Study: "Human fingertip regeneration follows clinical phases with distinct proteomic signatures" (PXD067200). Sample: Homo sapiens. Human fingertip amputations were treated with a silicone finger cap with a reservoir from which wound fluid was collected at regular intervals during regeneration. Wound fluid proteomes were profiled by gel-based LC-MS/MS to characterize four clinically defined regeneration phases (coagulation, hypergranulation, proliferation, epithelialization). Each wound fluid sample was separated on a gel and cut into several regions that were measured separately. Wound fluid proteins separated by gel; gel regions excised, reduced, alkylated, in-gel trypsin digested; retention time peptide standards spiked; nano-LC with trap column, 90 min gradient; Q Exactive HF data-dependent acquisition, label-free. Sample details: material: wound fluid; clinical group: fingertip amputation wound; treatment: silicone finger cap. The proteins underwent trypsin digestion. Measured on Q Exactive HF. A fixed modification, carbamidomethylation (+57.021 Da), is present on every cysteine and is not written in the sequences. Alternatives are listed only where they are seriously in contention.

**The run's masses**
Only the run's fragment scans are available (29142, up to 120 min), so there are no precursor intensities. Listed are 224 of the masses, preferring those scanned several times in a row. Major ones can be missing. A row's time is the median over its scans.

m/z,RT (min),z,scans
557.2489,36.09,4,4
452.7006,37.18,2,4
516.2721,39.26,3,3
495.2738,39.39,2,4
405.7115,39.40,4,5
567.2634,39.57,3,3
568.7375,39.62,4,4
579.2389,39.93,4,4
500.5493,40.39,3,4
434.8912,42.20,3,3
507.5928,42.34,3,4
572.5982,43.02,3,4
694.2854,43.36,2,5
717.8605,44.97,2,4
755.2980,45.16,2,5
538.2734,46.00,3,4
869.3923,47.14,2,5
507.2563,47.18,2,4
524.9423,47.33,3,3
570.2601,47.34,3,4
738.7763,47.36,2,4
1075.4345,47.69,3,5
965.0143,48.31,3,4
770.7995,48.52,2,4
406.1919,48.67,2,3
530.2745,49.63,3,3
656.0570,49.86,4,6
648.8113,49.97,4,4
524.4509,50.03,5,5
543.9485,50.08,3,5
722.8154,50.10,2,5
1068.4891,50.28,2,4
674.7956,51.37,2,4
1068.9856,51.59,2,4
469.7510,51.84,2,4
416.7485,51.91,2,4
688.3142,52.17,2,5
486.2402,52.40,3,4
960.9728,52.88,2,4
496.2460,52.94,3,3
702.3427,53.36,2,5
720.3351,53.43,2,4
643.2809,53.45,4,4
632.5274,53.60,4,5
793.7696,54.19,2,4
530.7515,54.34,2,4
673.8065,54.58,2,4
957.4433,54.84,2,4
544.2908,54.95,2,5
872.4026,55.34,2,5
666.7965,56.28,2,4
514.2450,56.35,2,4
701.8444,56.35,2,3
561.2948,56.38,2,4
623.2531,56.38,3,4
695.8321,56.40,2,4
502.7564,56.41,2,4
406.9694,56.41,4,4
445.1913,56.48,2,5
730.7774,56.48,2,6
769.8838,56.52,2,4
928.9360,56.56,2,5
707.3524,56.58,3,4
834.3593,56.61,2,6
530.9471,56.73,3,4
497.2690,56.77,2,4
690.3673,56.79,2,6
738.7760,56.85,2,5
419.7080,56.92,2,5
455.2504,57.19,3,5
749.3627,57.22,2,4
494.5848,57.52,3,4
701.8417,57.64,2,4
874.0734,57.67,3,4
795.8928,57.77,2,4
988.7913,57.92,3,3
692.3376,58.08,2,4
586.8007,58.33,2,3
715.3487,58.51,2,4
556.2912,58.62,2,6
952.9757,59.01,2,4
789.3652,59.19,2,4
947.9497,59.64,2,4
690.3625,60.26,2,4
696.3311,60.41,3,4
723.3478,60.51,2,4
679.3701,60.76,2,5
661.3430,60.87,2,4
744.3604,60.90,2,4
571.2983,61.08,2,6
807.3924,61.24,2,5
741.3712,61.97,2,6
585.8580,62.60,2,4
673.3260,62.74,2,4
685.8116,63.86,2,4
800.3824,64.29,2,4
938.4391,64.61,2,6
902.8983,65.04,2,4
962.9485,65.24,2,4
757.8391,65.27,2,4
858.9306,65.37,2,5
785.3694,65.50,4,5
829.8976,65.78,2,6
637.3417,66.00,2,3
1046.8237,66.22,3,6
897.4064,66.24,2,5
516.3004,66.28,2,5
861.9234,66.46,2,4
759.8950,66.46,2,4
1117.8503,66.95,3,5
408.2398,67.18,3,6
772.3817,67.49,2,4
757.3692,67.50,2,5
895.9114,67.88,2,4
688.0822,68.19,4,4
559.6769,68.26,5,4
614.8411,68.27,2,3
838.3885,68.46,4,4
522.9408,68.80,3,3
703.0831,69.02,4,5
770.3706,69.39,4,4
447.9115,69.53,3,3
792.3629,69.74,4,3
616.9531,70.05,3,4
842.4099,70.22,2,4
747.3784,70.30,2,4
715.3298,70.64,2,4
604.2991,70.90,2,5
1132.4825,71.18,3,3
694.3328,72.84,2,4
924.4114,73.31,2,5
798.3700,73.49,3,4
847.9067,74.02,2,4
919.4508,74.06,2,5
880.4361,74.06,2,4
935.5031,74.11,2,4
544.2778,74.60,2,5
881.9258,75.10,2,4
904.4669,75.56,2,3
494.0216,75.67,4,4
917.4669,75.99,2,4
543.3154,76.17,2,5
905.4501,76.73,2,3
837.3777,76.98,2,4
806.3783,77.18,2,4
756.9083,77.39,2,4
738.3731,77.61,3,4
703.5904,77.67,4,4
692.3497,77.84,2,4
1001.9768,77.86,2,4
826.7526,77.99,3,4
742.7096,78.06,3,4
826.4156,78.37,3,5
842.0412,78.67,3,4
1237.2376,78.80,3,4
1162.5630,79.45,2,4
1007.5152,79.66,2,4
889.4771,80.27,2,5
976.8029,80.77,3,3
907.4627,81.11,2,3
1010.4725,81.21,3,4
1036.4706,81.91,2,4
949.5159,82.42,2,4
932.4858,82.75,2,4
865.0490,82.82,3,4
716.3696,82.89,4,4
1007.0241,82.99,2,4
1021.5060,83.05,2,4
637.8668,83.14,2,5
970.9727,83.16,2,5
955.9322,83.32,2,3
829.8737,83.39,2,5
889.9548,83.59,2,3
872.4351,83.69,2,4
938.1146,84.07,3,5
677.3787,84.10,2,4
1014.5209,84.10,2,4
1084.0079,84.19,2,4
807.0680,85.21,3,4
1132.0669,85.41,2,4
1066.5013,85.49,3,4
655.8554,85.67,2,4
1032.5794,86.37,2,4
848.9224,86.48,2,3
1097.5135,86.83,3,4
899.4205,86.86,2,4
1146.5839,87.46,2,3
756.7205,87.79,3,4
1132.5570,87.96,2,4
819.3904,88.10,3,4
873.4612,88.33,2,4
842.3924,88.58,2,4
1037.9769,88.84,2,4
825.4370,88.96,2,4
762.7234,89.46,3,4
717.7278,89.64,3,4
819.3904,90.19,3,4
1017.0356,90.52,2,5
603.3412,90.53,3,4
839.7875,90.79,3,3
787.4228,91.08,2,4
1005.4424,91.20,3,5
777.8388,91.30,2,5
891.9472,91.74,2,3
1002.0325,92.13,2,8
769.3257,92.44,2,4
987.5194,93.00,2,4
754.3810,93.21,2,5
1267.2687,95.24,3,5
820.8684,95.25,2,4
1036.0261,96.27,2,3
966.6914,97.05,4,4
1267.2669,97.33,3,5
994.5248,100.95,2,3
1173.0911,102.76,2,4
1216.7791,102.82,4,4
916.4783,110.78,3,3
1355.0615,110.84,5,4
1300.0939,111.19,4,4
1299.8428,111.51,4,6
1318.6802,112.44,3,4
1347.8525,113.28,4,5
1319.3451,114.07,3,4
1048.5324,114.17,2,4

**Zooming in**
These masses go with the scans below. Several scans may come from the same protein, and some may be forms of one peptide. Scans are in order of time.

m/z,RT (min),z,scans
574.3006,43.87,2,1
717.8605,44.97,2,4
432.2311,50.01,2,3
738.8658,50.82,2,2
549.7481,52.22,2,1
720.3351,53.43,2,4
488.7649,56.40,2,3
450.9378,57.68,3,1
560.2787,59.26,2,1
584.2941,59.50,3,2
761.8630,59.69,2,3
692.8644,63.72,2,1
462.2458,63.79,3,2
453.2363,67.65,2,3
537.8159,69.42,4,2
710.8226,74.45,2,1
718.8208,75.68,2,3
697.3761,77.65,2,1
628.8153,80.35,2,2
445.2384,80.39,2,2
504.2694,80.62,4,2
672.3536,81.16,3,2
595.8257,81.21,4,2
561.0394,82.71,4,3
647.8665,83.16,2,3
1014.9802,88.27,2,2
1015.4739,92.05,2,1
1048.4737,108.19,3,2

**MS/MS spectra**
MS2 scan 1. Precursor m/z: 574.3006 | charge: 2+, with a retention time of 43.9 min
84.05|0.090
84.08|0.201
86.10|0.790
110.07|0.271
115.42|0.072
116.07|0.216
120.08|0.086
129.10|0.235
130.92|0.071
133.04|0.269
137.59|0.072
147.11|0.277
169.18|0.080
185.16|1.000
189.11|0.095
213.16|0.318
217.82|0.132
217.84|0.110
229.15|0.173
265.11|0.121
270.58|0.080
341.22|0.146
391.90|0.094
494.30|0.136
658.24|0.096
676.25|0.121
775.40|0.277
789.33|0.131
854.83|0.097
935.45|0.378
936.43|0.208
Candidates, best first:
* LVCGSHSFIK 80%
* something else 20%
Source protein: Myeloid cell nuclear differentiation antigen (MNDA, P41218), if the peptide is right
Interpreted peaks:
84.05|0.090 [unknown]
84.08|0.201 [K-NH3 immonium]
86.10|0.790 [L/I immonium]
110.07|0.271 [H immonium]
115.42|0.072 [unknown]
116.07|0.216 [unknown]
120.08|0.086 [F immonium]
129.10|0.235 [y1-H2O]
130.92|0.071 [unknown]
133.04|0.269 [C(cam) immonium]
137.59|0.072 [unknown]
147.11|0.277 [y1]
169.18|0.080 [unknown]
185.16|1.000 [a2]
189.11|0.095 [unknown]
213.16|0.318 [b2]
217.82|0.132 [unknown]
217.84|0.110 [unknown]
229.15|0.173 [unknown]
265.11|0.121 [unknown]
270.58|0.080 [unknown]
341.22|0.146 [unknown]
391.90|0.094 [unknown]
494.30|0.136 [y4]
658.24|0.096 [unknown]
676.25|0.121 [unknown]
775.40|0.277 [y7]
789.33|0.131 [unknown]
854.83|0.097 [unknown]
935.45|0.378 [y8]
936.43|0.208 [unknown]

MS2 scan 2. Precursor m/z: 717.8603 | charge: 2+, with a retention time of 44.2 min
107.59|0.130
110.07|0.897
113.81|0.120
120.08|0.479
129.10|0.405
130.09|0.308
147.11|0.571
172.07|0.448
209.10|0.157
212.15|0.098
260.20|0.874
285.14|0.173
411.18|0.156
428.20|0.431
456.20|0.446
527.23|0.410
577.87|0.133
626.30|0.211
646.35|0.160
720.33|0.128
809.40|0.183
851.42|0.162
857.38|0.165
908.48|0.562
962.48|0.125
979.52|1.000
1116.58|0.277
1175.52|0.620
Candidates, best first:
* GNFHAVYRDDLK 99%
Source protein: Protein S100-A8 (S100A8, P05109)
Interpreted peaks:
107.59|0.130 [unknown]
110.07|0.897 [H immonium]
113.81|0.120 [unknown]
120.08|0.479 [F immonium]
129.10|0.405 [y1-H2O]
130.09|0.308 [y1-NH3]
147.11|0.571 [y1]
172.07|0.448 [b2]
209.10|0.157 [internal HA]
212.15|0.098 [unknown]
260.20|0.874 [y2]
285.14|0.173 [internal FH]
411.18|0.156 [unknown]
428.20|0.431 [a4]
456.20|0.446 [b4]
527.23|0.410 [b5]
577.87|0.133 [unknown]
626.30|0.211 [b6]
646.35|0.160 [y5]
720.33|0.128 [unknown]
809.40|0.183 [unknown]
851.42|0.162 [unknown]
857.38|0.165 [unknown]
908.48|0.562 [y7]
962.48|0.125 [unknown]
979.52|1.000 [y8]
1116.58|0.277 [y9]
1175.52|0.620 [b10]

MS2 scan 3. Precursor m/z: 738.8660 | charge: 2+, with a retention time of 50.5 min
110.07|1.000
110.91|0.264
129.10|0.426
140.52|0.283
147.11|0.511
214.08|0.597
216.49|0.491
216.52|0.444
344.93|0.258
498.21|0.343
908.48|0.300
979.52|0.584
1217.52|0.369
Candidates, best first:
* (+42.01)-GNFHAVYRDDLK 35%
* something else 65%
Source protein: Protein S100-A8 (S100A8, P05109), if the peptide is right
Interpreted peaks:
110.07|1.000 [H immonium]
110.91|0.264 [unknown]
129.10|0.426 [y1-H2O]
140.52|0.283 [unknown]
147.11|0.511 [y1]
214.08|0.597 [b2]
216.49|0.491 [unknown]
216.52|0.444 [unknown]
344.93|0.258 [unknown]
498.21|0.343 [b4]
908.48|0.300 [y7]
979.52|0.584 [y8]
1217.52|0.369 [b10]

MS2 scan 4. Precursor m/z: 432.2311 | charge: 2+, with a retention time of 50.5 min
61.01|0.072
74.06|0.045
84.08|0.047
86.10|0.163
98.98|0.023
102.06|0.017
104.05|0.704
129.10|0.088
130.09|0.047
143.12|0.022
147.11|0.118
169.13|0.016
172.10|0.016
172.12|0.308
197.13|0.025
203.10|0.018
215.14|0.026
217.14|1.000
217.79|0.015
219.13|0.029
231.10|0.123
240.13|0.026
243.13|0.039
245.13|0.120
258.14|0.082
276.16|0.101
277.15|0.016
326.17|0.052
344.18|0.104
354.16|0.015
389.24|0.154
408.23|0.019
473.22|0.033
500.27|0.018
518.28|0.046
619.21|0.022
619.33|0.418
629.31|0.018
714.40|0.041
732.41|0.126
Candidates, best first:
* MLTELEK 99%
Source protein: Protein S100-A8 (S100A8, P05109)
Interpreted peaks:
61.01|0.072 [unknown]
74.06|0.045 [T immonium]
84.08|0.047 [K-NH3 immonium]
86.10|0.163 [L/I immonium]
98.98|0.023 [unknown]
102.06|0.017 [E immonium]
104.05|0.704 [M immonium]
129.10|0.088 [y1-H2O]
130.09|0.047 [y1-NH3]
143.12|0.022 [unknown]
147.11|0.118 [y1]
169.13|0.016 [unknown]
172.10|0.016 [unknown]
172.12|0.308 [unknown]
197.13|0.025 [internal LT-H2O]
203.10|0.018 [internal TE-CO]
215.14|0.026 [internal LT]
217.14|1.000 [a2]
217.79|0.015 [unknown]
219.13|0.029 [unknown]
231.10|0.123 [internal TE]
240.13|0.026 [unknown]
243.13|0.039 [internal EL]
245.13|0.120 [b2]
258.14|0.082 [y2-H2O]
276.16|0.101 [y2]
277.15|0.016 [unknown]
326.17|0.052 [internal LTE-H2O]
344.18|0.104 [internal LTE]
354.16|0.015 [unknown]
389.24|0.154 [y3]
408.23|0.019 [unknown]
473.22|0.033 [internal TELE]
500.27|0.018 [y4-H2O]
518.28|0.046 [y4]
619.21|0.022 [unknown]
619.33|0.418 [y5]
629.31|0.018 [unknown]
714.40|0.041 [y6-H2O]
732.41|0.126 [y6]

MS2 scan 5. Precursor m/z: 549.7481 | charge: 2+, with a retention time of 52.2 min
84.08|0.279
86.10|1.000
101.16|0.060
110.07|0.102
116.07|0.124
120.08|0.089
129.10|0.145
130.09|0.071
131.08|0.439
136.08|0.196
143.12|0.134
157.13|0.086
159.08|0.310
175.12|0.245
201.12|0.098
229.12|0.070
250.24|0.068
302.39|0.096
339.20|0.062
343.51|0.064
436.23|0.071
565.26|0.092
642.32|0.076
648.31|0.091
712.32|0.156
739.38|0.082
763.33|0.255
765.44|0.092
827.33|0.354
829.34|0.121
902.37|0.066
Candidates, best first:
* SALDM(+15.99)ENFR 99%
Source protein: Inter-alpha-trypsin inhibitor heavy chain H2 (ITIH2, P19823)
Interpreted peaks:
84.08|0.279 [unknown]
86.10|1.000 [L/I immonium]
101.16|0.060 [unknown]
110.07|0.102 [unknown]
116.07|0.124 [unknown]
120.08|0.089 [F immonium]
129.10|0.145 [unknown]
130.09|0.071 [unknown]
131.08|0.439 [a2]
136.08|0.196 [unknown]
143.12|0.134 [unknown]
157.13|0.086 [unknown]
159.08|0.310 [b2]
175.12|0.245 [y1]
201.12|0.098 [internal LD-CO]
229.12|0.070 [internal LD]
250.24|0.068 [unknown]
302.39|0.096 [unknown]
339.20|0.062 [unknown]
343.51|0.064 [unknown]
436.23|0.071 [y3]
565.26|0.092 [y4]
642.32|0.076 [unknown]
648.31|0.091 [y5-CH4SO]
712.32|0.156 [y5]
739.38|0.082 [unknown]
763.33|0.255 [y6-CH4SO]
765.44|0.092 [unknown]
827.33|0.354 [y6]
829.34|0.121 [unknown]
902.37|0.066 [unknown]

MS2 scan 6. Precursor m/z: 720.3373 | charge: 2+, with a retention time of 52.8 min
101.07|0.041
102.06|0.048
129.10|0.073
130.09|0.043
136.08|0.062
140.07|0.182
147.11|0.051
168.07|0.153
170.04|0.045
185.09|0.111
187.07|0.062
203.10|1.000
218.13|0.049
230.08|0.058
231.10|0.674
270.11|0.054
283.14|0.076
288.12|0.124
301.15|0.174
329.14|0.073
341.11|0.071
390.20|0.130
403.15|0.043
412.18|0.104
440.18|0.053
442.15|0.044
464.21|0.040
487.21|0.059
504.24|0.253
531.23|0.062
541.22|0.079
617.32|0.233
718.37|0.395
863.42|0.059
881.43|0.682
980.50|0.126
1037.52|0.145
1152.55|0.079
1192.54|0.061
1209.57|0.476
Candidates, best first:
* TEGDGVYTLNNEK 99%
Source protein: Haptoglobin (HP, P00738)
Interpreted peaks:
101.07|0.041 [unknown]
102.06|0.048 [E immonium]
129.10|0.073 [y1-H2O]
130.09|0.043 [y1-NH3]
136.08|0.062 [Y immonium]
140.07|0.182 [unknown]
147.11|0.051 [y1]
168.07|0.153 [unknown]
170.04|0.045 [unknown]
185.09|0.111 [unknown]
187.07|0.062 [internal EG]
203.10|1.000 [a2]
218.13|0.049 [unknown]
230.08|0.058 [internal GDG]
231.10|0.674 [b2]
270.11|0.054 [b3-H2O]
283.14|0.076 [unknown]
288.12|0.124 [b3]
301.15|0.174 [unknown]
329.14|0.073 [internal GDGV]
341.11|0.071 [unknown]
390.20|0.130 [y3]
403.15|0.043 [b4]
412.18|0.104 [unknown]
440.18|0.053 [unknown]
442.15|0.044 [b5-H2O]
464.21|0.040 [unknown]
487.21|0.059 [y4-NH3]
504.24|0.253 [y4]
531.23|0.062 [unknown]
541.22|0.079 [b6-H2O]
617.32|0.233 [y5]
718.37|0.395 [y6]
863.42|0.059 [y7-H2O]
881.43|0.682 [y7]
980.50|0.126 [y8]
1037.52|0.145 [y9]
1152.55|0.079 [y10]
1192.54|0.061 [y11-NH3]
1209.57|0.476 [y11]

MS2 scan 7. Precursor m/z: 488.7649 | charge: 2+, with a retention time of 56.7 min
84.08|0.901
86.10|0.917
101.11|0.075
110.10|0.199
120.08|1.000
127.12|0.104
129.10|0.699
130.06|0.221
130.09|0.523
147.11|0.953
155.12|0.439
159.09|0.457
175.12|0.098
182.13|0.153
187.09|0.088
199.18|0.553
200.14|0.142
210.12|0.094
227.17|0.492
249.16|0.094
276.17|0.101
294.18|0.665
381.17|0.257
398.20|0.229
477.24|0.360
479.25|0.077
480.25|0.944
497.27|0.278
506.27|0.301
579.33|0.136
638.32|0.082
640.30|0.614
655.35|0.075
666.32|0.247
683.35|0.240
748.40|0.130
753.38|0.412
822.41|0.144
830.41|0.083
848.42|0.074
Candidates, best first:
* (+26.02)-KGADVWFK 90%
Source protein: Protein S100-A8 (S100A8, P05109)
Interpreted peaks:
84.08|0.901 [K-NH3 immonium]
86.10|0.917 [unknown]
101.11|0.075 [K immonium]
110.10|0.199 [unknown]
120.08|1.000 [F immonium]
127.12|0.104 [a1]
129.10|0.699 [y1-H2O]
130.06|0.221 [unknown]
130.09|0.523 [y1-NH3]
147.11|0.953 [y1]
155.12|0.439 [b1]
159.09|0.457 [W immonium]
175.12|0.098 [unknown]
182.13|0.153 [unknown]
187.09|0.088 [unknown]
199.18|0.553 [unknown]
200.14|0.142 [unknown]
210.12|0.094 [unknown]
227.17|0.492 [unknown]
249.16|0.094 [unknown]
276.17|0.101 [y2-H2O]
294.18|0.665 [y2]
381.17|0.257 [b4-NH3]
398.20|0.229 [b4]
477.24|0.360 [unknown]
479.25|0.077 [b5-H2O]
480.25|0.944 [precursor-NH3^2]
497.27|0.278 [b5]
506.27|0.301 [unknown]
579.33|0.136 [y4]
638.32|0.082 [unknown]
640.30|0.614 [unknown]
655.35|0.075 [a6]
666.32|0.247 [b6-NH3]
683.35|0.240 [b6]
748.40|0.130 [unknown]
753.38|0.412 [unknown]
822.41|0.144 [y7]
830.41|0.083 [b7]
848.42|0.074 [unknown]

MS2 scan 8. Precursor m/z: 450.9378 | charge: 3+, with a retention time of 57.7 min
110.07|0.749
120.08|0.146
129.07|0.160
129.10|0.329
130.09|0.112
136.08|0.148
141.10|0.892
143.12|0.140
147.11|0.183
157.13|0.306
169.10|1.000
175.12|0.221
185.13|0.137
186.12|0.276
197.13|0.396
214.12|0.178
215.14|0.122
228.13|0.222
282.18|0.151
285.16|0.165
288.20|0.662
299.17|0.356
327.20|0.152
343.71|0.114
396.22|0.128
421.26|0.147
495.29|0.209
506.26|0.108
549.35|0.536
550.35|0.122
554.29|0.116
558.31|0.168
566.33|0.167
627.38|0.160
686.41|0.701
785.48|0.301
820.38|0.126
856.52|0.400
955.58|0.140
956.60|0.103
Candidates, best first:
* PAINVAVHVFRK 99%
Source protein: Transthyretin (TTR, P02766)
Interpreted peaks:
110.07|0.749 [H immonium]
120.08|0.146 [F immonium]
129.07|0.160 [unknown]
129.10|0.329 [y1-H2O]
130.09|0.112 [y1-NH3]
136.08|0.148 [unknown]
141.10|0.892 [a2]
143.12|0.140 [unknown]
147.11|0.183 [y1]
157.13|0.306 [internal AI-CO]
169.10|1.000 [b2]
175.12|0.221 [unknown]
185.13|0.137 [internal AI]
186.12|0.276 [internal NV-CO]
197.13|0.396 [unknown]
214.12|0.178 [internal NV]
215.14|0.122 [unknown]
228.13|0.222 [internal IN]
282.18|0.151 [b3]
285.16|0.165 [internal NVA]
288.20|0.662 [unknown]
299.17|0.356 [internal AIN]
327.20|0.152 [internal INV]
343.71|0.114 [y5^2]
396.22|0.128 [b4]
421.26|0.147 [unknown]
495.29|0.209 [b5]
506.26|0.108 [unknown]
549.35|0.536 [y4]
550.35|0.122 [unknown]
554.29|0.116 [unknown]
558.31|0.168 [unknown]
566.33|0.167 [b6]
627.38|0.160 [y11^2]
686.41|0.701 [y5]
785.48|0.301 [y6]
820.38|0.126 [unknown]
856.52|0.400 [y7]
955.58|0.140 [y8]
956.60|0.103 [unknown]

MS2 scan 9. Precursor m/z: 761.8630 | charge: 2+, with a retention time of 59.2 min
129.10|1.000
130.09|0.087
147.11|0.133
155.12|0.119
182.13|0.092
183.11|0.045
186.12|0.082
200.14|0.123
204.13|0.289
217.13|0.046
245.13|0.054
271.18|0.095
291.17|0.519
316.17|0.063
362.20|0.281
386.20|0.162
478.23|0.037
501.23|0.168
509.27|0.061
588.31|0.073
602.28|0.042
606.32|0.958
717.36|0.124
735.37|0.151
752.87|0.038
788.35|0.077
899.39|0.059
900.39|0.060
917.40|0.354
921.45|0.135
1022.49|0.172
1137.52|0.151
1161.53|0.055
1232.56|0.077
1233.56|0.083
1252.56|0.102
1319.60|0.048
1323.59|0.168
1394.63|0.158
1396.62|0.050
Candidates, best first:
* KAADDTWEPFASGK 99%
Source protein: Transthyretin (TTR, P02766)
Interpreted peaks:
129.10|1.000 [y1-H2O]
130.09|0.087 [y1-NH3]
147.11|0.133 [y1]
155.12|0.119 [unknown]
182.13|0.092 [b2-H2O]
183.11|0.045 [b2-NH3]
186.12|0.082 [y2-H2O]
200.14|0.123 [b2]
204.13|0.289 [y2]
217.13|0.046 [internal PF-CO]
245.13|0.054 [internal PF]
271.18|0.095 [b3]
291.17|0.519 [y3]
316.17|0.063 [internal PFA]
362.20|0.281 [y4]
386.20|0.162 [b4]
478.23|0.037 [unknown]
501.23|0.168 [b5]
509.27|0.061 [y5]
588.31|0.073 [y6-H2O]
602.28|0.042 [b6]
606.32|0.958 [y6]
717.36|0.124 [y7-H2O]
735.37|0.151 [y7]
752.87|0.038 [unknown]
788.35|0.077 [b7]
899.39|0.059 [b8-H2O]
900.39|0.060 [b8-H2O iso1]
917.40|0.354 [b8]
921.45|0.135 [y8]
1022.49|0.172 [y9]
1137.52|0.151 [y10]
1161.53|0.055 [b10]
1232.56|0.077 [b11]
1233.56|0.083 [b11 iso1]
1252.56|0.102 [y11]
1319.60|0.048 [unknown]
1323.59|0.168 [y12]
1394.63|0.158 [y13]
1396.62|0.050 [unknown]

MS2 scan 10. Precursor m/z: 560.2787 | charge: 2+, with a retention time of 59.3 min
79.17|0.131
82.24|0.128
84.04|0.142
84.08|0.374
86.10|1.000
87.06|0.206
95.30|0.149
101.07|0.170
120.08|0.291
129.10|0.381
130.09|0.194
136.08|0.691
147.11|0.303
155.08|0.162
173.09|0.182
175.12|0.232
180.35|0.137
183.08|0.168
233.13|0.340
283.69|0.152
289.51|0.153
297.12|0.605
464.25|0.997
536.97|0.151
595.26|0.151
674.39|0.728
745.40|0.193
Candidates, best first: no confident match

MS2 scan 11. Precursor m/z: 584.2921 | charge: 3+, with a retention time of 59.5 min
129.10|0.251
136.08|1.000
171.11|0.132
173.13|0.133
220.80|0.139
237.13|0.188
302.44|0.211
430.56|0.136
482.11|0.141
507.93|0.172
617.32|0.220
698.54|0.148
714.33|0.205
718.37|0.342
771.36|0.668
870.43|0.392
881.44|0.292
Candidates, best first:
* (+42.01)-LRTEGDGVYTLNNEK 35%
* something else 65%
Source protein: Haptoglobin (HP, P00738), if the peptide is right
Interpreted peaks:
129.10|0.251 [y1-H2O]
136.08|1.000 [Y immonium]
171.11|0.132 [unknown]
173.13|0.133 [unknown]
220.80|0.139 [unknown]
237.13|0.188 [unknown]
302.44|0.211 [unknown]
430.56|0.136 [unknown]
482.11|0.141 [unknown]
507.93|0.172 [unknown]
617.32|0.220 [y5]
698.54|0.148 [unknown]
714.33|0.205 [b6]
718.37|0.342 [y6]
771.36|0.668 [b7]
870.43|0.392 [b8]
881.44|0.292 [y7]

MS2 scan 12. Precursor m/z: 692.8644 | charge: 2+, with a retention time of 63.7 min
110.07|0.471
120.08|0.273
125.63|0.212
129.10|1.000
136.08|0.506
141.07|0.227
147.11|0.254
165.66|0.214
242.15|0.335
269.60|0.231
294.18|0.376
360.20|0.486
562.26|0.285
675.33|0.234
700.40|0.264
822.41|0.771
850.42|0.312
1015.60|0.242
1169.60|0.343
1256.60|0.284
Candidates, best first:
* KSFSIFLSDGQR 90%
Source protein: Desmocollin-1 (DSC1, Q08554)
Interpreted peaks:
110.07|0.471 [unknown]
120.08|0.273 [F immonium]
125.63|0.212 [unknown]
129.10|1.000 [unknown]
136.08|0.506 [unknown]
141.07|0.227 [unknown]
147.11|0.254 [unknown]
165.66|0.214 [unknown]
242.15|0.335 [unknown]
269.60|0.231 [unknown]
294.18|0.376 [unknown]
360.20|0.486 [y3]
562.26|0.285 [y5]
675.33|0.234 [unknown]
700.40|0.264 [unknown]
822.41|0.771 [y7]
850.42|0.312 [unknown]
1015.60|0.242 [unknown]
1169.60|0.343 [y10]
1256.60|0.284 [unknown]

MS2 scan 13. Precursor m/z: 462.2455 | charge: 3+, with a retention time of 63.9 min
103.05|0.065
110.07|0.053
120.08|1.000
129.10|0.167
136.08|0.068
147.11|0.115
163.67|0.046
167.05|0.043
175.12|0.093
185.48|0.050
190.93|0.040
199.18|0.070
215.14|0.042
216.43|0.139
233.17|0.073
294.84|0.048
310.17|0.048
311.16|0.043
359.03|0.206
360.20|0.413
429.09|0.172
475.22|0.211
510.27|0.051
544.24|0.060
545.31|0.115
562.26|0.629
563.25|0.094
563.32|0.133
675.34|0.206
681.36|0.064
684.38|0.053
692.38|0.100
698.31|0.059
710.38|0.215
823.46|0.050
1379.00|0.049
Candidates, best first:
* KSFSIFLSDGQR 99%
Source protein: Desmocollin-1 (DSC1, Q08554)
Interpreted peaks:
103.05|0.065 [unknown]
110.07|0.053 [unknown]
120.08|1.000 [F immonium]
129.10|0.167 [unknown]
136.08|0.068 [unknown]
147.11|0.115 [unknown]
163.67|0.046 [unknown]
167.05|0.043 [unknown]
175.12|0.093 [y1]
185.48|0.050 [unknown]
190.93|0.040 [unknown]
199.18|0.070 [unknown]
215.14|0.042 [unknown]
216.43|0.139 [unknown]
233.17|0.073 [unknown]
294.84|0.048 [unknown]
310.17|0.048 [unknown]
311.16|0.043 [unknown]
359.03|0.206 [unknown]
360.20|0.413 [y3]
429.09|0.172 [unknown]
475.22|0.211 [y4]
510.27|0.051 [unknown]
544.24|0.060 [y5-H2O]
545.31|0.115 [b5-H2O]
562.26|0.629 [y5]
563.25|0.094 [unknown]
563.32|0.133 [b5]
675.34|0.206 [y6]
681.36|0.064 [unknown]
684.38|0.053 [unknown]
692.38|0.100 [b6-H2O]
698.31|0.059 [unknown]
710.38|0.215 [b6]
823.46|0.050 [b7]
1379.00|0.049 [unknown]

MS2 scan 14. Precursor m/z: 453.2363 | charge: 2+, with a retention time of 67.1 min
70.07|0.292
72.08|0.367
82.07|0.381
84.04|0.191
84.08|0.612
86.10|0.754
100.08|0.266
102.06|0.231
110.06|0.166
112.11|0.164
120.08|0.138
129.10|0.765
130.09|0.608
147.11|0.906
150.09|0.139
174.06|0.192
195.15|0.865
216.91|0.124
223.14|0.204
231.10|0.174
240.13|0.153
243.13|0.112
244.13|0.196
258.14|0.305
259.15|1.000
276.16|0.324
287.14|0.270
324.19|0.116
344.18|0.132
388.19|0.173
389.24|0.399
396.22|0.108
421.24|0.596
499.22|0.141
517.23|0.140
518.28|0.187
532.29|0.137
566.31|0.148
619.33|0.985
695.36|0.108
Compared with scan 4, the neutral mass is about 42.01 Da heavier. Shared peaks include that scan's y1, y2, y3, y4 and y5. Moved by the same mass: that scan's b2 to 287.14.
Candidates, best first:
* (+42.01)-MLTELEK 99%
Source protein: Protein S100-A8 (S100A8, P05109)
Interpreted peaks:
70.07|0.292 [unknown]
72.08|0.367 [unknown]
82.07|0.381 [unknown]
84.04|0.191 [E-H2O immonium]
84.08|0.612 [K-NH3 immonium]
86.10|0.754 [L/I immonium]
100.08|0.266 [unknown]
102.06|0.231 [E immonium]
110.06|0.166 [unknown]
112.11|0.164 [unknown]
120.08|0.138 [unknown]
129.10|0.765 [y1-H2O]
130.09|0.608 [y1-NH3]
147.11|0.906 [y1]
150.09|0.139 [unknown]
174.06|0.192 [b1]
195.15|0.865 [unknown]
216.91|0.124 [unknown]
223.14|0.204 [unknown]
231.10|0.174 [internal TE]
240.13|0.153 [unknown]
243.13|0.112 [internal EL]
244.13|0.196 [unknown]
258.14|0.305 [y2-H2O]
259.15|1.000 [a2]
276.16|0.324 [y2]
287.14|0.270 [b2]
324.19|0.116 [unknown]
344.18|0.132 [internal LTE]
388.19|0.173 [b3]
389.24|0.399 [y3]
396.22|0.108 [unknown]
421.24|0.596 [unknown]
499.22|0.141 [b4-H2O]
517.23|0.140 [b4]
518.28|0.187 [y4]
532.29|0.137 [unknown]
566.31|0.148 [unknown]
619.33|0.985 [y5]
695.36|0.108 [unknown]

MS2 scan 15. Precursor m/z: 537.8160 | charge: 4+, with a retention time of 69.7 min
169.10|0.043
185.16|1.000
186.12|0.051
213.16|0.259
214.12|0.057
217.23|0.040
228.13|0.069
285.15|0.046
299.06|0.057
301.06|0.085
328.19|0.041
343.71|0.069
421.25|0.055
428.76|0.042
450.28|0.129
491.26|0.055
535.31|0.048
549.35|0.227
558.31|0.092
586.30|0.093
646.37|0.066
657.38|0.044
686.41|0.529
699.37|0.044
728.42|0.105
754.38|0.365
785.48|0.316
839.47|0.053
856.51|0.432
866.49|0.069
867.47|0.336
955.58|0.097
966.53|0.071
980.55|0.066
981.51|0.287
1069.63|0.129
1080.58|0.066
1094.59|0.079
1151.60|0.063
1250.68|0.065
Against scan 8, the neutral mass is about 797.44 Da heavier. Recurring here: that scan's y4, y5, y5^2, y6, y7 and y8. Moved by the same mass: that scan's b2 to 966.53 (b10 here).
Candidates, best first:
* VLDAVRGSPAINVAVHVFRK 99%
Source protein: Transthyretin (TTR, P02766)
Interpreted peaks:
169.10|0.043 [internal PA]
185.16|1.000 [a2]
186.12|0.051 [internal NV-CO]
213.16|0.259 [b2]
214.12|0.057 [internal NV]
217.23|0.040 [unknown]
228.13|0.069 [internal IN]
285.15|0.046 [internal NVA]
299.06|0.057 [unknown]
301.06|0.085 [unknown]
328.19|0.041 [b3]
343.71|0.069 [y5^2]
421.25|0.055 [unknown]
428.76|0.042 [y7^2]
450.28|0.129 [y3]
491.26|0.055 [unknown]
535.31|0.048 [unknown]
549.35|0.227 [y4]
558.31|0.092 [unknown]
586.30|0.093 [unknown]
646.37|0.066 [unknown]
657.38|0.044 [unknown]
686.41|0.529 [y5]
699.37|0.044 [unknown]
728.42|0.105 [unknown]
754.38|0.365 [unknown]
785.48|0.316 [y6]
839.47|0.053 [unknown]
856.51|0.432 [y7]
866.49|0.069 [unknown]
867.47|0.336 [unknown]
955.58|0.097 [y8]
966.53|0.071 [b10]
980.55|0.066 [unknown]
981.51|0.287 [unknown]
1069.63|0.129 [y9]
1080.58|0.066 [unknown]
1094.59|0.079 [unknown]
1151.60|0.063 [unknown]
1250.68|0.065 [unknown]

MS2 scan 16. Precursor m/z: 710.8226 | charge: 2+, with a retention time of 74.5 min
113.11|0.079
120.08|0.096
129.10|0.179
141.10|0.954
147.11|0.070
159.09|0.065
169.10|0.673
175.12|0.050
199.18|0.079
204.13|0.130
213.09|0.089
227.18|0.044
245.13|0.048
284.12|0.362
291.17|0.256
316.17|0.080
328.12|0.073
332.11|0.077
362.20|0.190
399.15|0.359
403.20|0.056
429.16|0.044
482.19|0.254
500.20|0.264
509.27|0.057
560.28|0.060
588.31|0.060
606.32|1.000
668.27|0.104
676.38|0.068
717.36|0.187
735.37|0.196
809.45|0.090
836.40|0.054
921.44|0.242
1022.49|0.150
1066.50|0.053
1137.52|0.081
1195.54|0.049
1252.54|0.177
Relative to scan 9, this peptide measures about 102.08 Da lighter. The peaks in common include that scan's y4, y5, y6, y7, y8, y9, y10 and y11. Shifted by that mass: scan 9's b3 to 169.10 (b2 here), b4 to 284.12 (b3 here), b5 to 399.15 (b4 here), b6 to 500.20 (b5 here).
Candidates, best first:
* (+26.02)-AADDTWEPFASGK 90%
Source protein: Transthyretin (TTR, P02766)
Interpreted peaks:
113.11|0.079 [unknown]
120.08|0.096 [F immonium]
129.10|0.179 [y1-H2O]
141.10|0.954 [a2]
147.11|0.070 [y1]
159.09|0.065 [W immonium]
169.10|0.673 [b2]
175.12|0.050 [unknown]
199.18|0.079 [unknown]
204.13|0.130 [y2]
213.09|0.089 [unknown]
227.18|0.044 [unknown]
245.13|0.048 [internal PF]
284.12|0.362 [b3]
291.17|0.256 [y3]
316.17|0.080 [internal PFA]
328.12|0.073 [unknown]
332.11|0.077 [internal DDT]
362.20|0.190 [y4]
399.15|0.359 [b4]
403.20|0.056 [internal PFAS]
429.16|0.044 [unknown]
482.19|0.254 [b5-H2O]
500.20|0.264 [b5]
509.27|0.057 [y5]
560.28|0.060 [unknown]
588.31|0.060 [y6-H2O]
606.32|1.000 [y6]
668.27|0.104 [b6-H2O]
676.38|0.068 [unknown]
717.36|0.187 [y7-H2O]
735.37|0.196 [y7]
809.45|0.090 [unknown]
836.40|0.054 [unknown]
921.44|0.242 [y8]
1022.49|0.150 [y9]
1066.50|0.053 [unknown]
1137.52|0.081 [y10]
1195.54|0.049 [unknown]
1252.54|0.177 [y11]

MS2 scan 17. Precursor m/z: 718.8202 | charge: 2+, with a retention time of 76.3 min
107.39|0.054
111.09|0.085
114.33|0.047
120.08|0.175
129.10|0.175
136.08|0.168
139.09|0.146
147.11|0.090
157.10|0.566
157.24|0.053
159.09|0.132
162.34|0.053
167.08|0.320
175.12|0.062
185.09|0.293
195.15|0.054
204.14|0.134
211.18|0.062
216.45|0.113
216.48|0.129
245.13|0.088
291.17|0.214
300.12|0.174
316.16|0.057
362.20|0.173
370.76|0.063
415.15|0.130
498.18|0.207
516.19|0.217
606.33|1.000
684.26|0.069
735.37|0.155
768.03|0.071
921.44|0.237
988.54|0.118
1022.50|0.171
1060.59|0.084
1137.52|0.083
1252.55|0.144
Compared with scan 16, this peptide measures about 16.00 Da heavier. Recurring here: scan 16's y3, y4, y6, y7, y8, y9, y10 and y11. Moved by the same mass: that scan's b2 to 185.09, b3 to 300.12, b4 to 415.15, b5 to 516.19.
Candidates, best first:
* (+42.01)-AADDTWEPFASGK 90%
Source protein: Transthyretin (TTR, P02766)
Interpreted peaks:
107.39|0.054 [unknown]
111.09|0.085 [unknown]
114.33|0.047 [unknown]
120.08|0.175 [F immonium]
129.10|0.175 [y1-H2O]
136.08|0.168 [unknown]
139.09|0.146 [unknown]
147.11|0.090 [y1]
157.10|0.566 [a2]
157.24|0.053 [unknown]
159.09|0.132 [W immonium]
162.34|0.053 [unknown]
167.08|0.320 [b2-H2O]
175.12|0.062 [unknown]
185.09|0.293 [b2]
195.15|0.054 [unknown]
204.14|0.134 [y2]
211.18|0.062 [unknown]
216.45|0.113 [unknown]
216.48|0.129 [unknown]
245.13|0.088 [internal PF]
291.17|0.214 [y3]
300.12|0.174 [b3]
316.16|0.057 [internal PFA]
362.20|0.173 [y4]
370.76|0.063 [unknown]
415.15|0.130 [b4]
498.18|0.207 [b5-H2O]
516.19|0.217 [b5]
606.33|1.000 [y6]
684.26|0.069 [b6-H2O]
735.37|0.155 [y7]
768.03|0.071 [unknown]
921.44|0.237 [y8]
988.54|0.118 [unknown]
1022.50|0.171 [y9]
1060.59|0.084 [unknown]
1137.52|0.083 [y10]
1252.55|0.144 [y11]

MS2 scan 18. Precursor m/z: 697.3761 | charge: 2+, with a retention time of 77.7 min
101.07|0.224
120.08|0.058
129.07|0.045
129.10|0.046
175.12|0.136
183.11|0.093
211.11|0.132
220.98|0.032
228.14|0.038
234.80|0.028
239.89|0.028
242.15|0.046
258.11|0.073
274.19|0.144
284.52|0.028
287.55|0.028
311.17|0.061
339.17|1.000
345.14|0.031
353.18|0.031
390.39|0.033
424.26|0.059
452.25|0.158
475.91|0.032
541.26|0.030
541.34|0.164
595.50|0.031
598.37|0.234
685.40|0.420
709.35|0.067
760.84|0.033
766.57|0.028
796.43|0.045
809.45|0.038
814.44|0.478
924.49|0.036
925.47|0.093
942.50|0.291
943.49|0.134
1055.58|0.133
Candidates, best first: no confident match

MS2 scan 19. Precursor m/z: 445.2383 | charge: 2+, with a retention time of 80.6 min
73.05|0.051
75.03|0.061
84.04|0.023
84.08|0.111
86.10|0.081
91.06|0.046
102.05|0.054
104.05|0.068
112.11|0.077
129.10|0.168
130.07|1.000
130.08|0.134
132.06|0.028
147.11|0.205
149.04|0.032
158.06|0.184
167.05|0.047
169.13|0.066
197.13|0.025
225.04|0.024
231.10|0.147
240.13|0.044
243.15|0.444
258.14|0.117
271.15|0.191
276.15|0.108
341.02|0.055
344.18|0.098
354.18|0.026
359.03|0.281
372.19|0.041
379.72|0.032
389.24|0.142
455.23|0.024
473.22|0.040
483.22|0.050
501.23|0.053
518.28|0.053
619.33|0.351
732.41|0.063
Relative to scan 4, this peptide measures about 26.01 Da heavier. Shared peaks include that scan's y1, y2, y3, y4, y5 and y6. Shifted by that mass: that scan's b2 to 271.15.
Candidates, best first:
* (+26.02)-MLTELEK 85%
* something else 15%
Source protein: Protein S100-A8 (S100A8, P05109)
Interpreted peaks:
73.05|0.051 [unknown]
75.03|0.061 [unknown]
84.04|0.023 [E-H2O immonium]
84.08|0.111 [K-NH3 immonium]
86.10|0.081 [L/I immonium]
91.06|0.046 [unknown]
102.05|0.054 [E immonium]
104.05|0.068 [M immonium]
112.11|0.077 [unknown]
129.10|0.168 [y1-H2O]
130.07|1.000 [a1]
130.08|0.134 [y1-NH3]
132.06|0.028 [unknown]
147.11|0.205 [y1]
149.04|0.032 [unknown]
158.06|0.184 [b1]
167.05|0.047 [unknown]
169.13|0.066 [unknown]
197.13|0.025 [unknown]
225.04|0.024 [unknown]
231.10|0.147 [internal TE]
240.13|0.044 [unknown]
243.15|0.444 [a2]
258.14|0.117 [y2-H2O]
271.15|0.191 [b2]
276.15|0.108 [y2]
341.02|0.055 [unknown]
344.18|0.098 [internal LTE]
354.18|0.026 [b3-H2O]
359.03|0.281 [unknown]
372.19|0.041 [b3]
379.72|0.032 [unknown]
389.24|0.142 [y3]
455.23|0.024 [unknown]
473.22|0.040 [internal TELE]
483.22|0.050 [b4-H2O]
501.23|0.053 [b4]
518.28|0.053 [y4]
619.33|0.351 [y5]
732.41|0.063 [y6]

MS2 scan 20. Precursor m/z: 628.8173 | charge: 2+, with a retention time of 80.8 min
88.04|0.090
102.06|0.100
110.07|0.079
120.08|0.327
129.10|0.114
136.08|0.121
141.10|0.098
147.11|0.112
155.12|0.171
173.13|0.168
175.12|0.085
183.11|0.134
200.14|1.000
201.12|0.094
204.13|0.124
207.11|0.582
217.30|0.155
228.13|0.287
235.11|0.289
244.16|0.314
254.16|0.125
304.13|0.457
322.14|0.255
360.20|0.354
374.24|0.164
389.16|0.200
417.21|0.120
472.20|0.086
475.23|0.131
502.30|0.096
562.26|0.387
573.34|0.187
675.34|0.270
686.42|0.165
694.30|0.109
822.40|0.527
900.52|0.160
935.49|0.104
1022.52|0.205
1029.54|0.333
Against scan 12, the neutral mass is about 128.09 Da lighter. The peaks in common include that scan's y3, y5 and y7.
Candidates, best first:
* SFSIFLSDGQR 99%
Source protein: Desmocollin-1 (DSC1, Q08554)
Interpreted peaks:
88.04|0.090 [D immonium]
102.06|0.100 [unknown]
110.07|0.079 [unknown]
120.08|0.327 [F immonium]
129.10|0.114 [unknown]
136.08|0.121 [unknown]
141.10|0.098 [unknown]
147.11|0.112 [unknown]
155.12|0.171 [unknown]
173.13|0.168 [internal SI-CO]
175.12|0.085 [y1]
183.11|0.134 [internal SI-H2O]
200.14|1.000 [unknown]
201.12|0.094 [internal SI]
204.13|0.124 [unknown]
207.11|0.582 [a2]
217.30|0.155 [unknown]
228.13|0.287 [unknown]
235.11|0.289 [b2]
244.16|0.314 [unknown]
254.16|0.125 [unknown]
304.13|0.457 [b3-H2O]
322.14|0.255 [b3]
360.20|0.354 [y3]
374.24|0.164 [unknown]
389.16|0.200 [unknown]
417.21|0.120 [b4-H2O]
472.20|0.086 [unknown]
475.23|0.131 [y4]
502.30|0.096 [unknown]
562.26|0.387 [y5]
573.34|0.187 [unknown]
675.34|0.270 [y6]
686.42|0.165 [unknown]
694.30|0.109 [unknown]
822.40|0.527 [y7]
900.52|0.160 [unknown]
935.49|0.104 [y8]
1022.52|0.205 [y9]
1029.54|0.333 [unknown]

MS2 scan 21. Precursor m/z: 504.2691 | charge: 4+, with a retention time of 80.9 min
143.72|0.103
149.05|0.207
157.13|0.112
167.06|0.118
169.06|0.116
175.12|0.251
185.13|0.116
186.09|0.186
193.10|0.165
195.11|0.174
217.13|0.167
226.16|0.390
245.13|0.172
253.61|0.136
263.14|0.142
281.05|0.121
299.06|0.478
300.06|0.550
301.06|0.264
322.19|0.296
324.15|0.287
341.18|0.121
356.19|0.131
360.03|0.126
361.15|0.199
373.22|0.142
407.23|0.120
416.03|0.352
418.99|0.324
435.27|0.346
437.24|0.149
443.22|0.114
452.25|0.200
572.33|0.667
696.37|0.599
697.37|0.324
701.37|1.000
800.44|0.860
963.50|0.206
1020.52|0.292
Candidates, best first:
* FPKPPEIANGYVEHLFR 99%
Source protein: Haptoglobin-related protein (HPR, P00739)
Interpreted peaks:
143.72|0.103 [unknown]
149.05|0.207 [unknown]
157.13|0.112 [internal IA-CO]
167.06|0.118 [unknown]
169.06|0.116 [unknown]
175.12|0.251 [y1]
185.13|0.116 [internal IA]
186.09|0.186 [internal AN]
193.10|0.165 [unknown]
195.11|0.174 [internal PP]
217.13|0.167 [a2]
226.16|0.390 [internal PK]
245.13|0.172 [b2]
253.61|0.136 [unknown]
263.14|0.142 [internal YV]
281.05|0.121 [unknown]
299.06|0.478 [unknown]
300.06|0.550 [unknown]
301.06|0.264 [unknown]
322.19|0.296 [y2]
324.15|0.287 [internal PPE]
341.18|0.121 [unknown]
356.19|0.131 [unknown]
360.03|0.126 [unknown]
361.15|0.199 [unknown]
373.22|0.142 [b3]
407.23|0.120 [unknown]
416.03|0.352 [unknown]
418.99|0.324 [unknown]
435.27|0.346 [y3]
437.24|0.149 [internal PPEI]
443.22|0.114 [unknown]
452.25|0.200 [unknown]
572.33|0.667 [y4]
696.37|0.599 [b6]
697.37|0.324 [unknown]
701.37|1.000 [y5]
800.44|0.860 [y6]
963.50|0.206 [y7]
1020.52|0.292 [y8]

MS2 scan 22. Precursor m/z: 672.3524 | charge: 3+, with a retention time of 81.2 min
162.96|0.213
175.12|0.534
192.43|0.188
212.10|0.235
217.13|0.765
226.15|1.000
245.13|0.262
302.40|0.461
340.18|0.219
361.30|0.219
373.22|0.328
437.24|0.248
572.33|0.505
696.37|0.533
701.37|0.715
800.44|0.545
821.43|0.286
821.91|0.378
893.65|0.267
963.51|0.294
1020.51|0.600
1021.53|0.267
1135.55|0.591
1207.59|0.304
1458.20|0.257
Relative to scan 21, the neutral mass is about 0.99 Da heavier. The peaks in common include scan 21's b3, b6, y1, y4, y5, y6, y7 and y8.
Candidates, best first:
* FPKPPEIAN(+0.98)GYVEHLFR 90%
Source protein: Haptoglobin-related protein (HPR, P00739)
Interpreted peaks:
162.96|0.213 [unknown]
175.12|0.534 [y1]
192.43|0.188 [unknown]
212.10|0.235 [unknown]
217.13|0.765 [a2]
226.15|1.000 [internal PK]
245.13|0.262 [b2]
302.40|0.461 [unknown]
340.18|0.219 [internal PEI]
361.30|0.219 [unknown]
373.22|0.328 [b3]
437.24|0.248 [internal PPEI]
572.33|0.505 [y4]
696.37|0.533 [b6]
701.37|0.715 [y5]
800.44|0.545 [y6]
821.43|0.286 [unknown]
821.91|0.378 [y14^2]
893.65|0.267 [unknown]
963.51|0.294 [y7]
1020.51|0.600 [y8]
1021.53|0.267 [unknown]
1135.55|0.591 [y9]
1207.59|0.304 [unknown]
1458.20|0.257 [unknown]

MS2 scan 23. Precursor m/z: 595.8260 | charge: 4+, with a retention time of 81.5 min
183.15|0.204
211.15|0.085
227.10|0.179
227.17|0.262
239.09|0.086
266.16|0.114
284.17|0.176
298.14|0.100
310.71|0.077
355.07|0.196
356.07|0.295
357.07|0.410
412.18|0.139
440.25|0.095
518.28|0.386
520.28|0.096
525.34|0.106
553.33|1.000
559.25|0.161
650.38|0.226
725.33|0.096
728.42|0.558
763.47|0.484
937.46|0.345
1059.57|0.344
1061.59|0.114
Candidates, best first:
* (+26.02)-KGEVLPLPEANFPSFPLPHHK 25%
* something else 75%
Source protein: Histidine-rich glycoprotein (HRG, P04196), if the peptide is right
Interpreted peaks:
183.15|0.204 [unknown]
211.15|0.085 [unknown]
227.10|0.179 [internal PE]
227.17|0.262 [unknown]
239.09|0.086 [unknown]
266.16|0.114 [y2-H2O]
284.17|0.176 [y2]
298.14|0.100 [internal PEA]
310.71|0.077 [unknown]
355.07|0.196 [unknown]
356.07|0.295 [unknown]
357.07|0.410 [unknown]
412.18|0.139 [internal PEAN]
440.25|0.095 [b4]
518.28|0.386 [y4]
520.28|0.096 [unknown]
525.34|0.106 [a5]
553.33|1.000 [b5]
559.25|0.161 [unknown]
650.38|0.226 [b6]
725.33|0.096 [unknown]
728.42|0.558 [y6]
763.47|0.484 [b7]
937.46|0.345 [unknown]
1059.57|0.344 [y9]
1061.59|0.114 [unknown]

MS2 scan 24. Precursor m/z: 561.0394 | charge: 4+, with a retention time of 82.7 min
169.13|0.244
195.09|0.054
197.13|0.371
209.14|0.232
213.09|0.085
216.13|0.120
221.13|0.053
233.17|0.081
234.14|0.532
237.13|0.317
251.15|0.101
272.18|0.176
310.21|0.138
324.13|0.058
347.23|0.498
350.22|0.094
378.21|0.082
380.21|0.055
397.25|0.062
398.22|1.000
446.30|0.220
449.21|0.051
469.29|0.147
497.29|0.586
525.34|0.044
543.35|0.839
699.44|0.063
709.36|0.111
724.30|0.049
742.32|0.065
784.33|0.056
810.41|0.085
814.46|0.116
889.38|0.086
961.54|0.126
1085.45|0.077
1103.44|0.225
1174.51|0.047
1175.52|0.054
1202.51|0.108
Candidates, best first:
* FLHVPDTFEGHFDGVPVISK 99%
Source protein: Inter-alpha-trypsin inhibitor heavy chain H2 (ITIH2, P19823)
Interpreted peaks:
169.13|0.244 [internal VP-CO]
195.09|0.054 [internal GH]
197.13|0.371 [internal VP]
209.14|0.232 [internal HV-CO]
213.09|0.085 [internal PD]
216.13|0.120 [y2-H2O]
221.13|0.053 [unknown]
233.17|0.081 [a2]
234.14|0.532 [y2]
237.13|0.317 [internal HV]
251.15|0.101 [internal LH]
272.18|0.176 [y5^2]
310.21|0.138 [internal PVI]
324.13|0.058 [internal EGH]
347.23|0.498 [y3]
350.22|0.094 [internal LHV]
378.21|0.082 [unknown]
380.21|0.055 [b3-H2O]
397.25|0.062 [internal PVIS]
398.22|1.000 [b3]
446.30|0.220 [y4]
449.21|0.051 [internal HVPD]
469.29|0.147 [a4]
497.29|0.586 [b4]
525.34|0.044 [y5-H2O]
543.35|0.839 [y5]
699.44|0.063 [y7]
709.36|0.111 [b6]
724.30|0.049 [unknown]
742.32|0.065 [unknown]
784.33|0.056 [unknown]
810.41|0.085 [b7]
814.46|0.116 [y8]
889.38|0.086 [unknown]
961.54|0.126 [y9]
1085.45|0.077 [unknown]
1103.44|0.225 [unknown]
1174.51|0.047 [unknown]
1175.52|0.054 [unknown]
1202.51|0.108 [unknown]

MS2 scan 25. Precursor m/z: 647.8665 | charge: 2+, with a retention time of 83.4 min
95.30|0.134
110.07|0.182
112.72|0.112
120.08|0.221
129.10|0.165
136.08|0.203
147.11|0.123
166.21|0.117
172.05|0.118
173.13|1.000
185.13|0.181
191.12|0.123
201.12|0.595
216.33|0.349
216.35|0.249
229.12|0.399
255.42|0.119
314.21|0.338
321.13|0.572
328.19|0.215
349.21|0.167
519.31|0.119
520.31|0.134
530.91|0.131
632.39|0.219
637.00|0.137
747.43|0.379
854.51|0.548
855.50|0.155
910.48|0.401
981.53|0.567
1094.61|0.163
Candidates, best first:
* SLLAYDLGLTTK 99%
Source protein: Myeloid cell nuclear differentiation antigen (MNDA, P41218)
Interpreted peaks:
95.30|0.134 [unknown]
110.07|0.182 [unknown]
112.72|0.112 [unknown]
120.08|0.221 [unknown]
129.10|0.165 [y1-H2O]
136.08|0.203 [Y immonium]
147.11|0.123 [y1]
166.21|0.117 [unknown]
172.05|0.118 [unknown]
173.13|1.000 [a2]
185.13|0.181 [internal LA]
191.12|0.123 [unknown]
201.12|0.595 [b2]
216.33|0.349 [unknown]
216.35|0.249 [unknown]
229.12|0.399 [internal DL]
255.42|0.119 [unknown]
314.21|0.338 [b3]
321.13|0.572 [unknown]
328.19|0.215 [unknown]
349.21|0.167 [y3]
519.31|0.119 [y5]
520.31|0.134 [unknown]
530.91|0.131 [unknown]
632.39|0.219 [y6]
637.00|0.137 [unknown]
747.43|0.379 [y7]
854.51|0.548 [unknown]
855.50|0.155 [unknown]
910.48|0.401 [y8]
981.53|0.567 [y9]
1094.61|0.163 [y10]

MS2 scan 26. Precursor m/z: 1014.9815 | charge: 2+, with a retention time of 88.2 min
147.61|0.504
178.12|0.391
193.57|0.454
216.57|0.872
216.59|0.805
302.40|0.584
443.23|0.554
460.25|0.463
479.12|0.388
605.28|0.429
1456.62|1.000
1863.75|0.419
Candidates, best first:
* QLFALYSGNDVTDISDDR 60%
* something else 40%
Source protein: Haptoglobin-related protein (HPR, P00739), if the peptide is right
Interpreted peaks:
147.61|0.504 [unknown]
178.12|0.391 [unknown]
193.57|0.454 [unknown]
216.57|0.872 [unknown]
216.59|0.805 [unknown]
302.40|0.584 [unknown]
443.23|0.554 [b4-NH3]
460.25|0.463 [b4]
479.12|0.388 [unknown]
605.28|0.429 [y5]
1456.62|1.000 [y13]
1863.75|0.419 [unknown]

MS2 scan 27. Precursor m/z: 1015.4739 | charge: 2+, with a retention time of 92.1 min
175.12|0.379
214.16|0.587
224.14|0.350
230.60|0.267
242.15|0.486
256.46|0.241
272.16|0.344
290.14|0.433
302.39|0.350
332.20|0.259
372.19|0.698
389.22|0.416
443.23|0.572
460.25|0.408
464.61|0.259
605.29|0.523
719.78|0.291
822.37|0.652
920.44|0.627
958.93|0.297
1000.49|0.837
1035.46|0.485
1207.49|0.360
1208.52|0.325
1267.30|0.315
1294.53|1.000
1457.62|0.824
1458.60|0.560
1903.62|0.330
Candidates, best first:
* QLFALYSGN(+0.98)DVTDISDDR 98%
Source protein: Haptoglobin-related protein (HPR, P00739)
Interpreted peaks:
175.12|0.379 [y1]
214.16|0.587 [a2]
224.14|0.350 [b2-H2O]
230.60|0.267 [unknown]
242.15|0.486 [b2]
256.46|0.241 [unknown]
272.16|0.344 [unknown]
290.14|0.433 [y2]
302.39|0.350 [unknown]
332.20|0.259 [internal LFA]
372.19|0.698 [b3-NH3]
389.22|0.416 [b3]
443.23|0.572 [b4-NH3]
460.25|0.408 [b4]
464.61|0.259 [unknown]
605.29|0.523 [y5]
719.78|0.291 [unknown]
822.37|0.652 [unknown]
920.44|0.627 [y8]
958.93|0.297 [unknown]
1000.49|0.837 [unknown]
1035.46|0.485 [y9]
1207.49|0.360 [y11]
1208.52|0.325 [unknown]
1267.30|0.315 [unknown]
1294.53|1.000 [y12]
1457.62|0.824 [y13]
1458.60|0.560 [unknown]
1903.62|0.330 [unknown]

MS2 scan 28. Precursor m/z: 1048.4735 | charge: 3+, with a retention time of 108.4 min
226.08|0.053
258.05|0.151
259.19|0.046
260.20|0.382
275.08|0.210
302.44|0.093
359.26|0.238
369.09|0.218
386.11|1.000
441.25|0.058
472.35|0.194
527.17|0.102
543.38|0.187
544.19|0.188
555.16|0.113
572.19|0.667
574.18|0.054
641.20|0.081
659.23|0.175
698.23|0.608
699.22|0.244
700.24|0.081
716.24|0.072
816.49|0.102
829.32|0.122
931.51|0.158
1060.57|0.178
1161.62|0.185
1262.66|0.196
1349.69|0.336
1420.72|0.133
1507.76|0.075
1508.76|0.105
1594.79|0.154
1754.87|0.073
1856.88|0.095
Candidates, best first:
* CNQ(-17.03)WSGLSEGSVTCSSASTTEDCIALVLK 55%
* CN(-17.03)QWSGLSEGSVTCSSASTTEDCIALVLK 20%
* something else 25%
These differ only in where the modification sits.
Source protein: Lactotransferrin (LTF, P02788), if the peptide is right
Interpreted peaks, assuming the first:
226.08|0.053 [internal NQ(-17.03)]
258.05|0.151 [b2-NH3]
259.19|0.046 [unknown]
260.20|0.382 [y2]
275.08|0.210 [b2]
302.44|0.093 [unknown]
359.26|0.238 [y3]
369.09|0.218 [b3-NH3]
386.11|1.000 [b3]
441.25|0.058 [unknown]
472.35|0.194 [y4]
527.17|0.102 [unknown]
543.38|0.187 [y5]
544.19|0.188 [a4]
555.16|0.113 [b4-NH3]
572.19|0.667 [b4]
574.18|0.054 [unknown]
641.20|0.081 [b5-H2O]
659.23|0.175 [b5]
698.23|0.608 [b6-H2O]
699.22|0.244 [b6-NH3]
700.24|0.081 [unknown]
716.24|0.072 [b6]
816.49|0.102 [y7]
829.32|0.122 [b7]
931.51|0.158 [y8]
1060.57|0.178 [y9]
1161.62|0.185 [y10]
1262.66|0.196 [y11]
1349.69|0.336 [y12]
1420.72|0.133 [y13]
1507.76|0.075 [y14]
1508.76|0.105 [y14 iso1]
1594.79|0.154 [y15]
1754.87|0.073 [unknown]
1856.88|0.095 [unknown]

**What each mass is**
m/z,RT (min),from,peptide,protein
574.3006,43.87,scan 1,LVCGSHSFIK (uncertain),"MNDA, if the peptide is right"
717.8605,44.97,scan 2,GNFHAVYRDDLK,S100A8
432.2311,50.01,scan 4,MLTELEK,S100A8
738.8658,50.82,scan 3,(+42.01)-GNFHAVYRDDLK (only a guess),"S100A8, if the peptide is right"
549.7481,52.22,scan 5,SALDM(+15.99)ENFR,ITIH2
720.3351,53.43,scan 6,TEGDGVYTLNNEK,HP
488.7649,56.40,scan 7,(+26.02)-KGADVWFK,S100A8
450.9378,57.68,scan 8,PAINVAVHVFRK,TTR
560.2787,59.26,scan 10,not assigned,-
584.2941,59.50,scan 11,(+42.01)-LRTEGDGVYTLNNEK (only a guess),"HP, if the peptide is right"
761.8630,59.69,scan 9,KAADDTWEPFASGK,TTR
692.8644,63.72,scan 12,KSFSIFLSDGQR,DSC1
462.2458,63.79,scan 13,KSFSIFLSDGQR,DSC1
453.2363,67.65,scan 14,(+42.01)-MLTELEK,S100A8
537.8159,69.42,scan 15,VLDAVRGSPAINVAVHVFRK,TTR
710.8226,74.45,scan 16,(+26.02)-AADDTWEPFASGK,TTR
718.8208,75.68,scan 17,(+42.01)-AADDTWEPFASGK,TTR
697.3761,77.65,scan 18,not assigned,-
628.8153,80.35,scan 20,SFSIFLSDGQR,DSC1
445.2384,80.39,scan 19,(+26.02)-MLTELEK,S100A8
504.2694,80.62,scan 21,FPKPPEIANGYVEHLFR,HPR
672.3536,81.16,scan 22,FPKPPEIAN(+0.98)GYVEHLFR,HPR
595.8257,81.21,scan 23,(+26.02)-KGEVLPLPEANFPSFPLPHHK (only a guess),"HRG, if the peptide is right"
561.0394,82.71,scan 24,FLHVPDTFEGHFDGVPVISK,ITIH2
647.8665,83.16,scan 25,SLLAYDLGLTTK,MNDA
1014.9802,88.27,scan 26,QLFALYSGNDVTDISDDR (uncertain),"HPR, if the peptide is right"
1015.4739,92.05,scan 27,QLFALYSGN(+0.98)DVTDISDDR,HPR
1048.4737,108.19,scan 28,CNQ(-17.03)WSGLSEGSVTCSSASTTEDCIALVLK (uncertain),"LTF, if the peptide is right"

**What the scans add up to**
- Scans 2, 4, 7, 14 and 19: 3 peptides of Protein S100-A8 (S100A8, P05109). These scans cover residues 1-7, 24-35 and 49-56 of its 93 residues. Scan 3 may belong here too.
- Scans 5 and 24: 2 peptides of Inter-alpha-trypsin inhibitor heavy chain H2 (ITIH2, P19823). These scans cover residues 158-166 and 223-242 of its 946 residues.
- Scans 8, 9, 15, 16 and 17: 4 peptides of Transthyretin (TTR, P02766). These scans cover residues 36-68 of its 147 residues.
- Scans 12, 13 and 20: 2 peptides of Desmocollin-1 (DSC1, Q08554). These scans cover residues 90-101 of its 894 residues.
- Scans 21, 22 and 27: 2 peptides of Haptoglobin-related protein (HPR, P00739). These scans cover residues 16-50 of its 348 residues. Scan 26 may belong here too.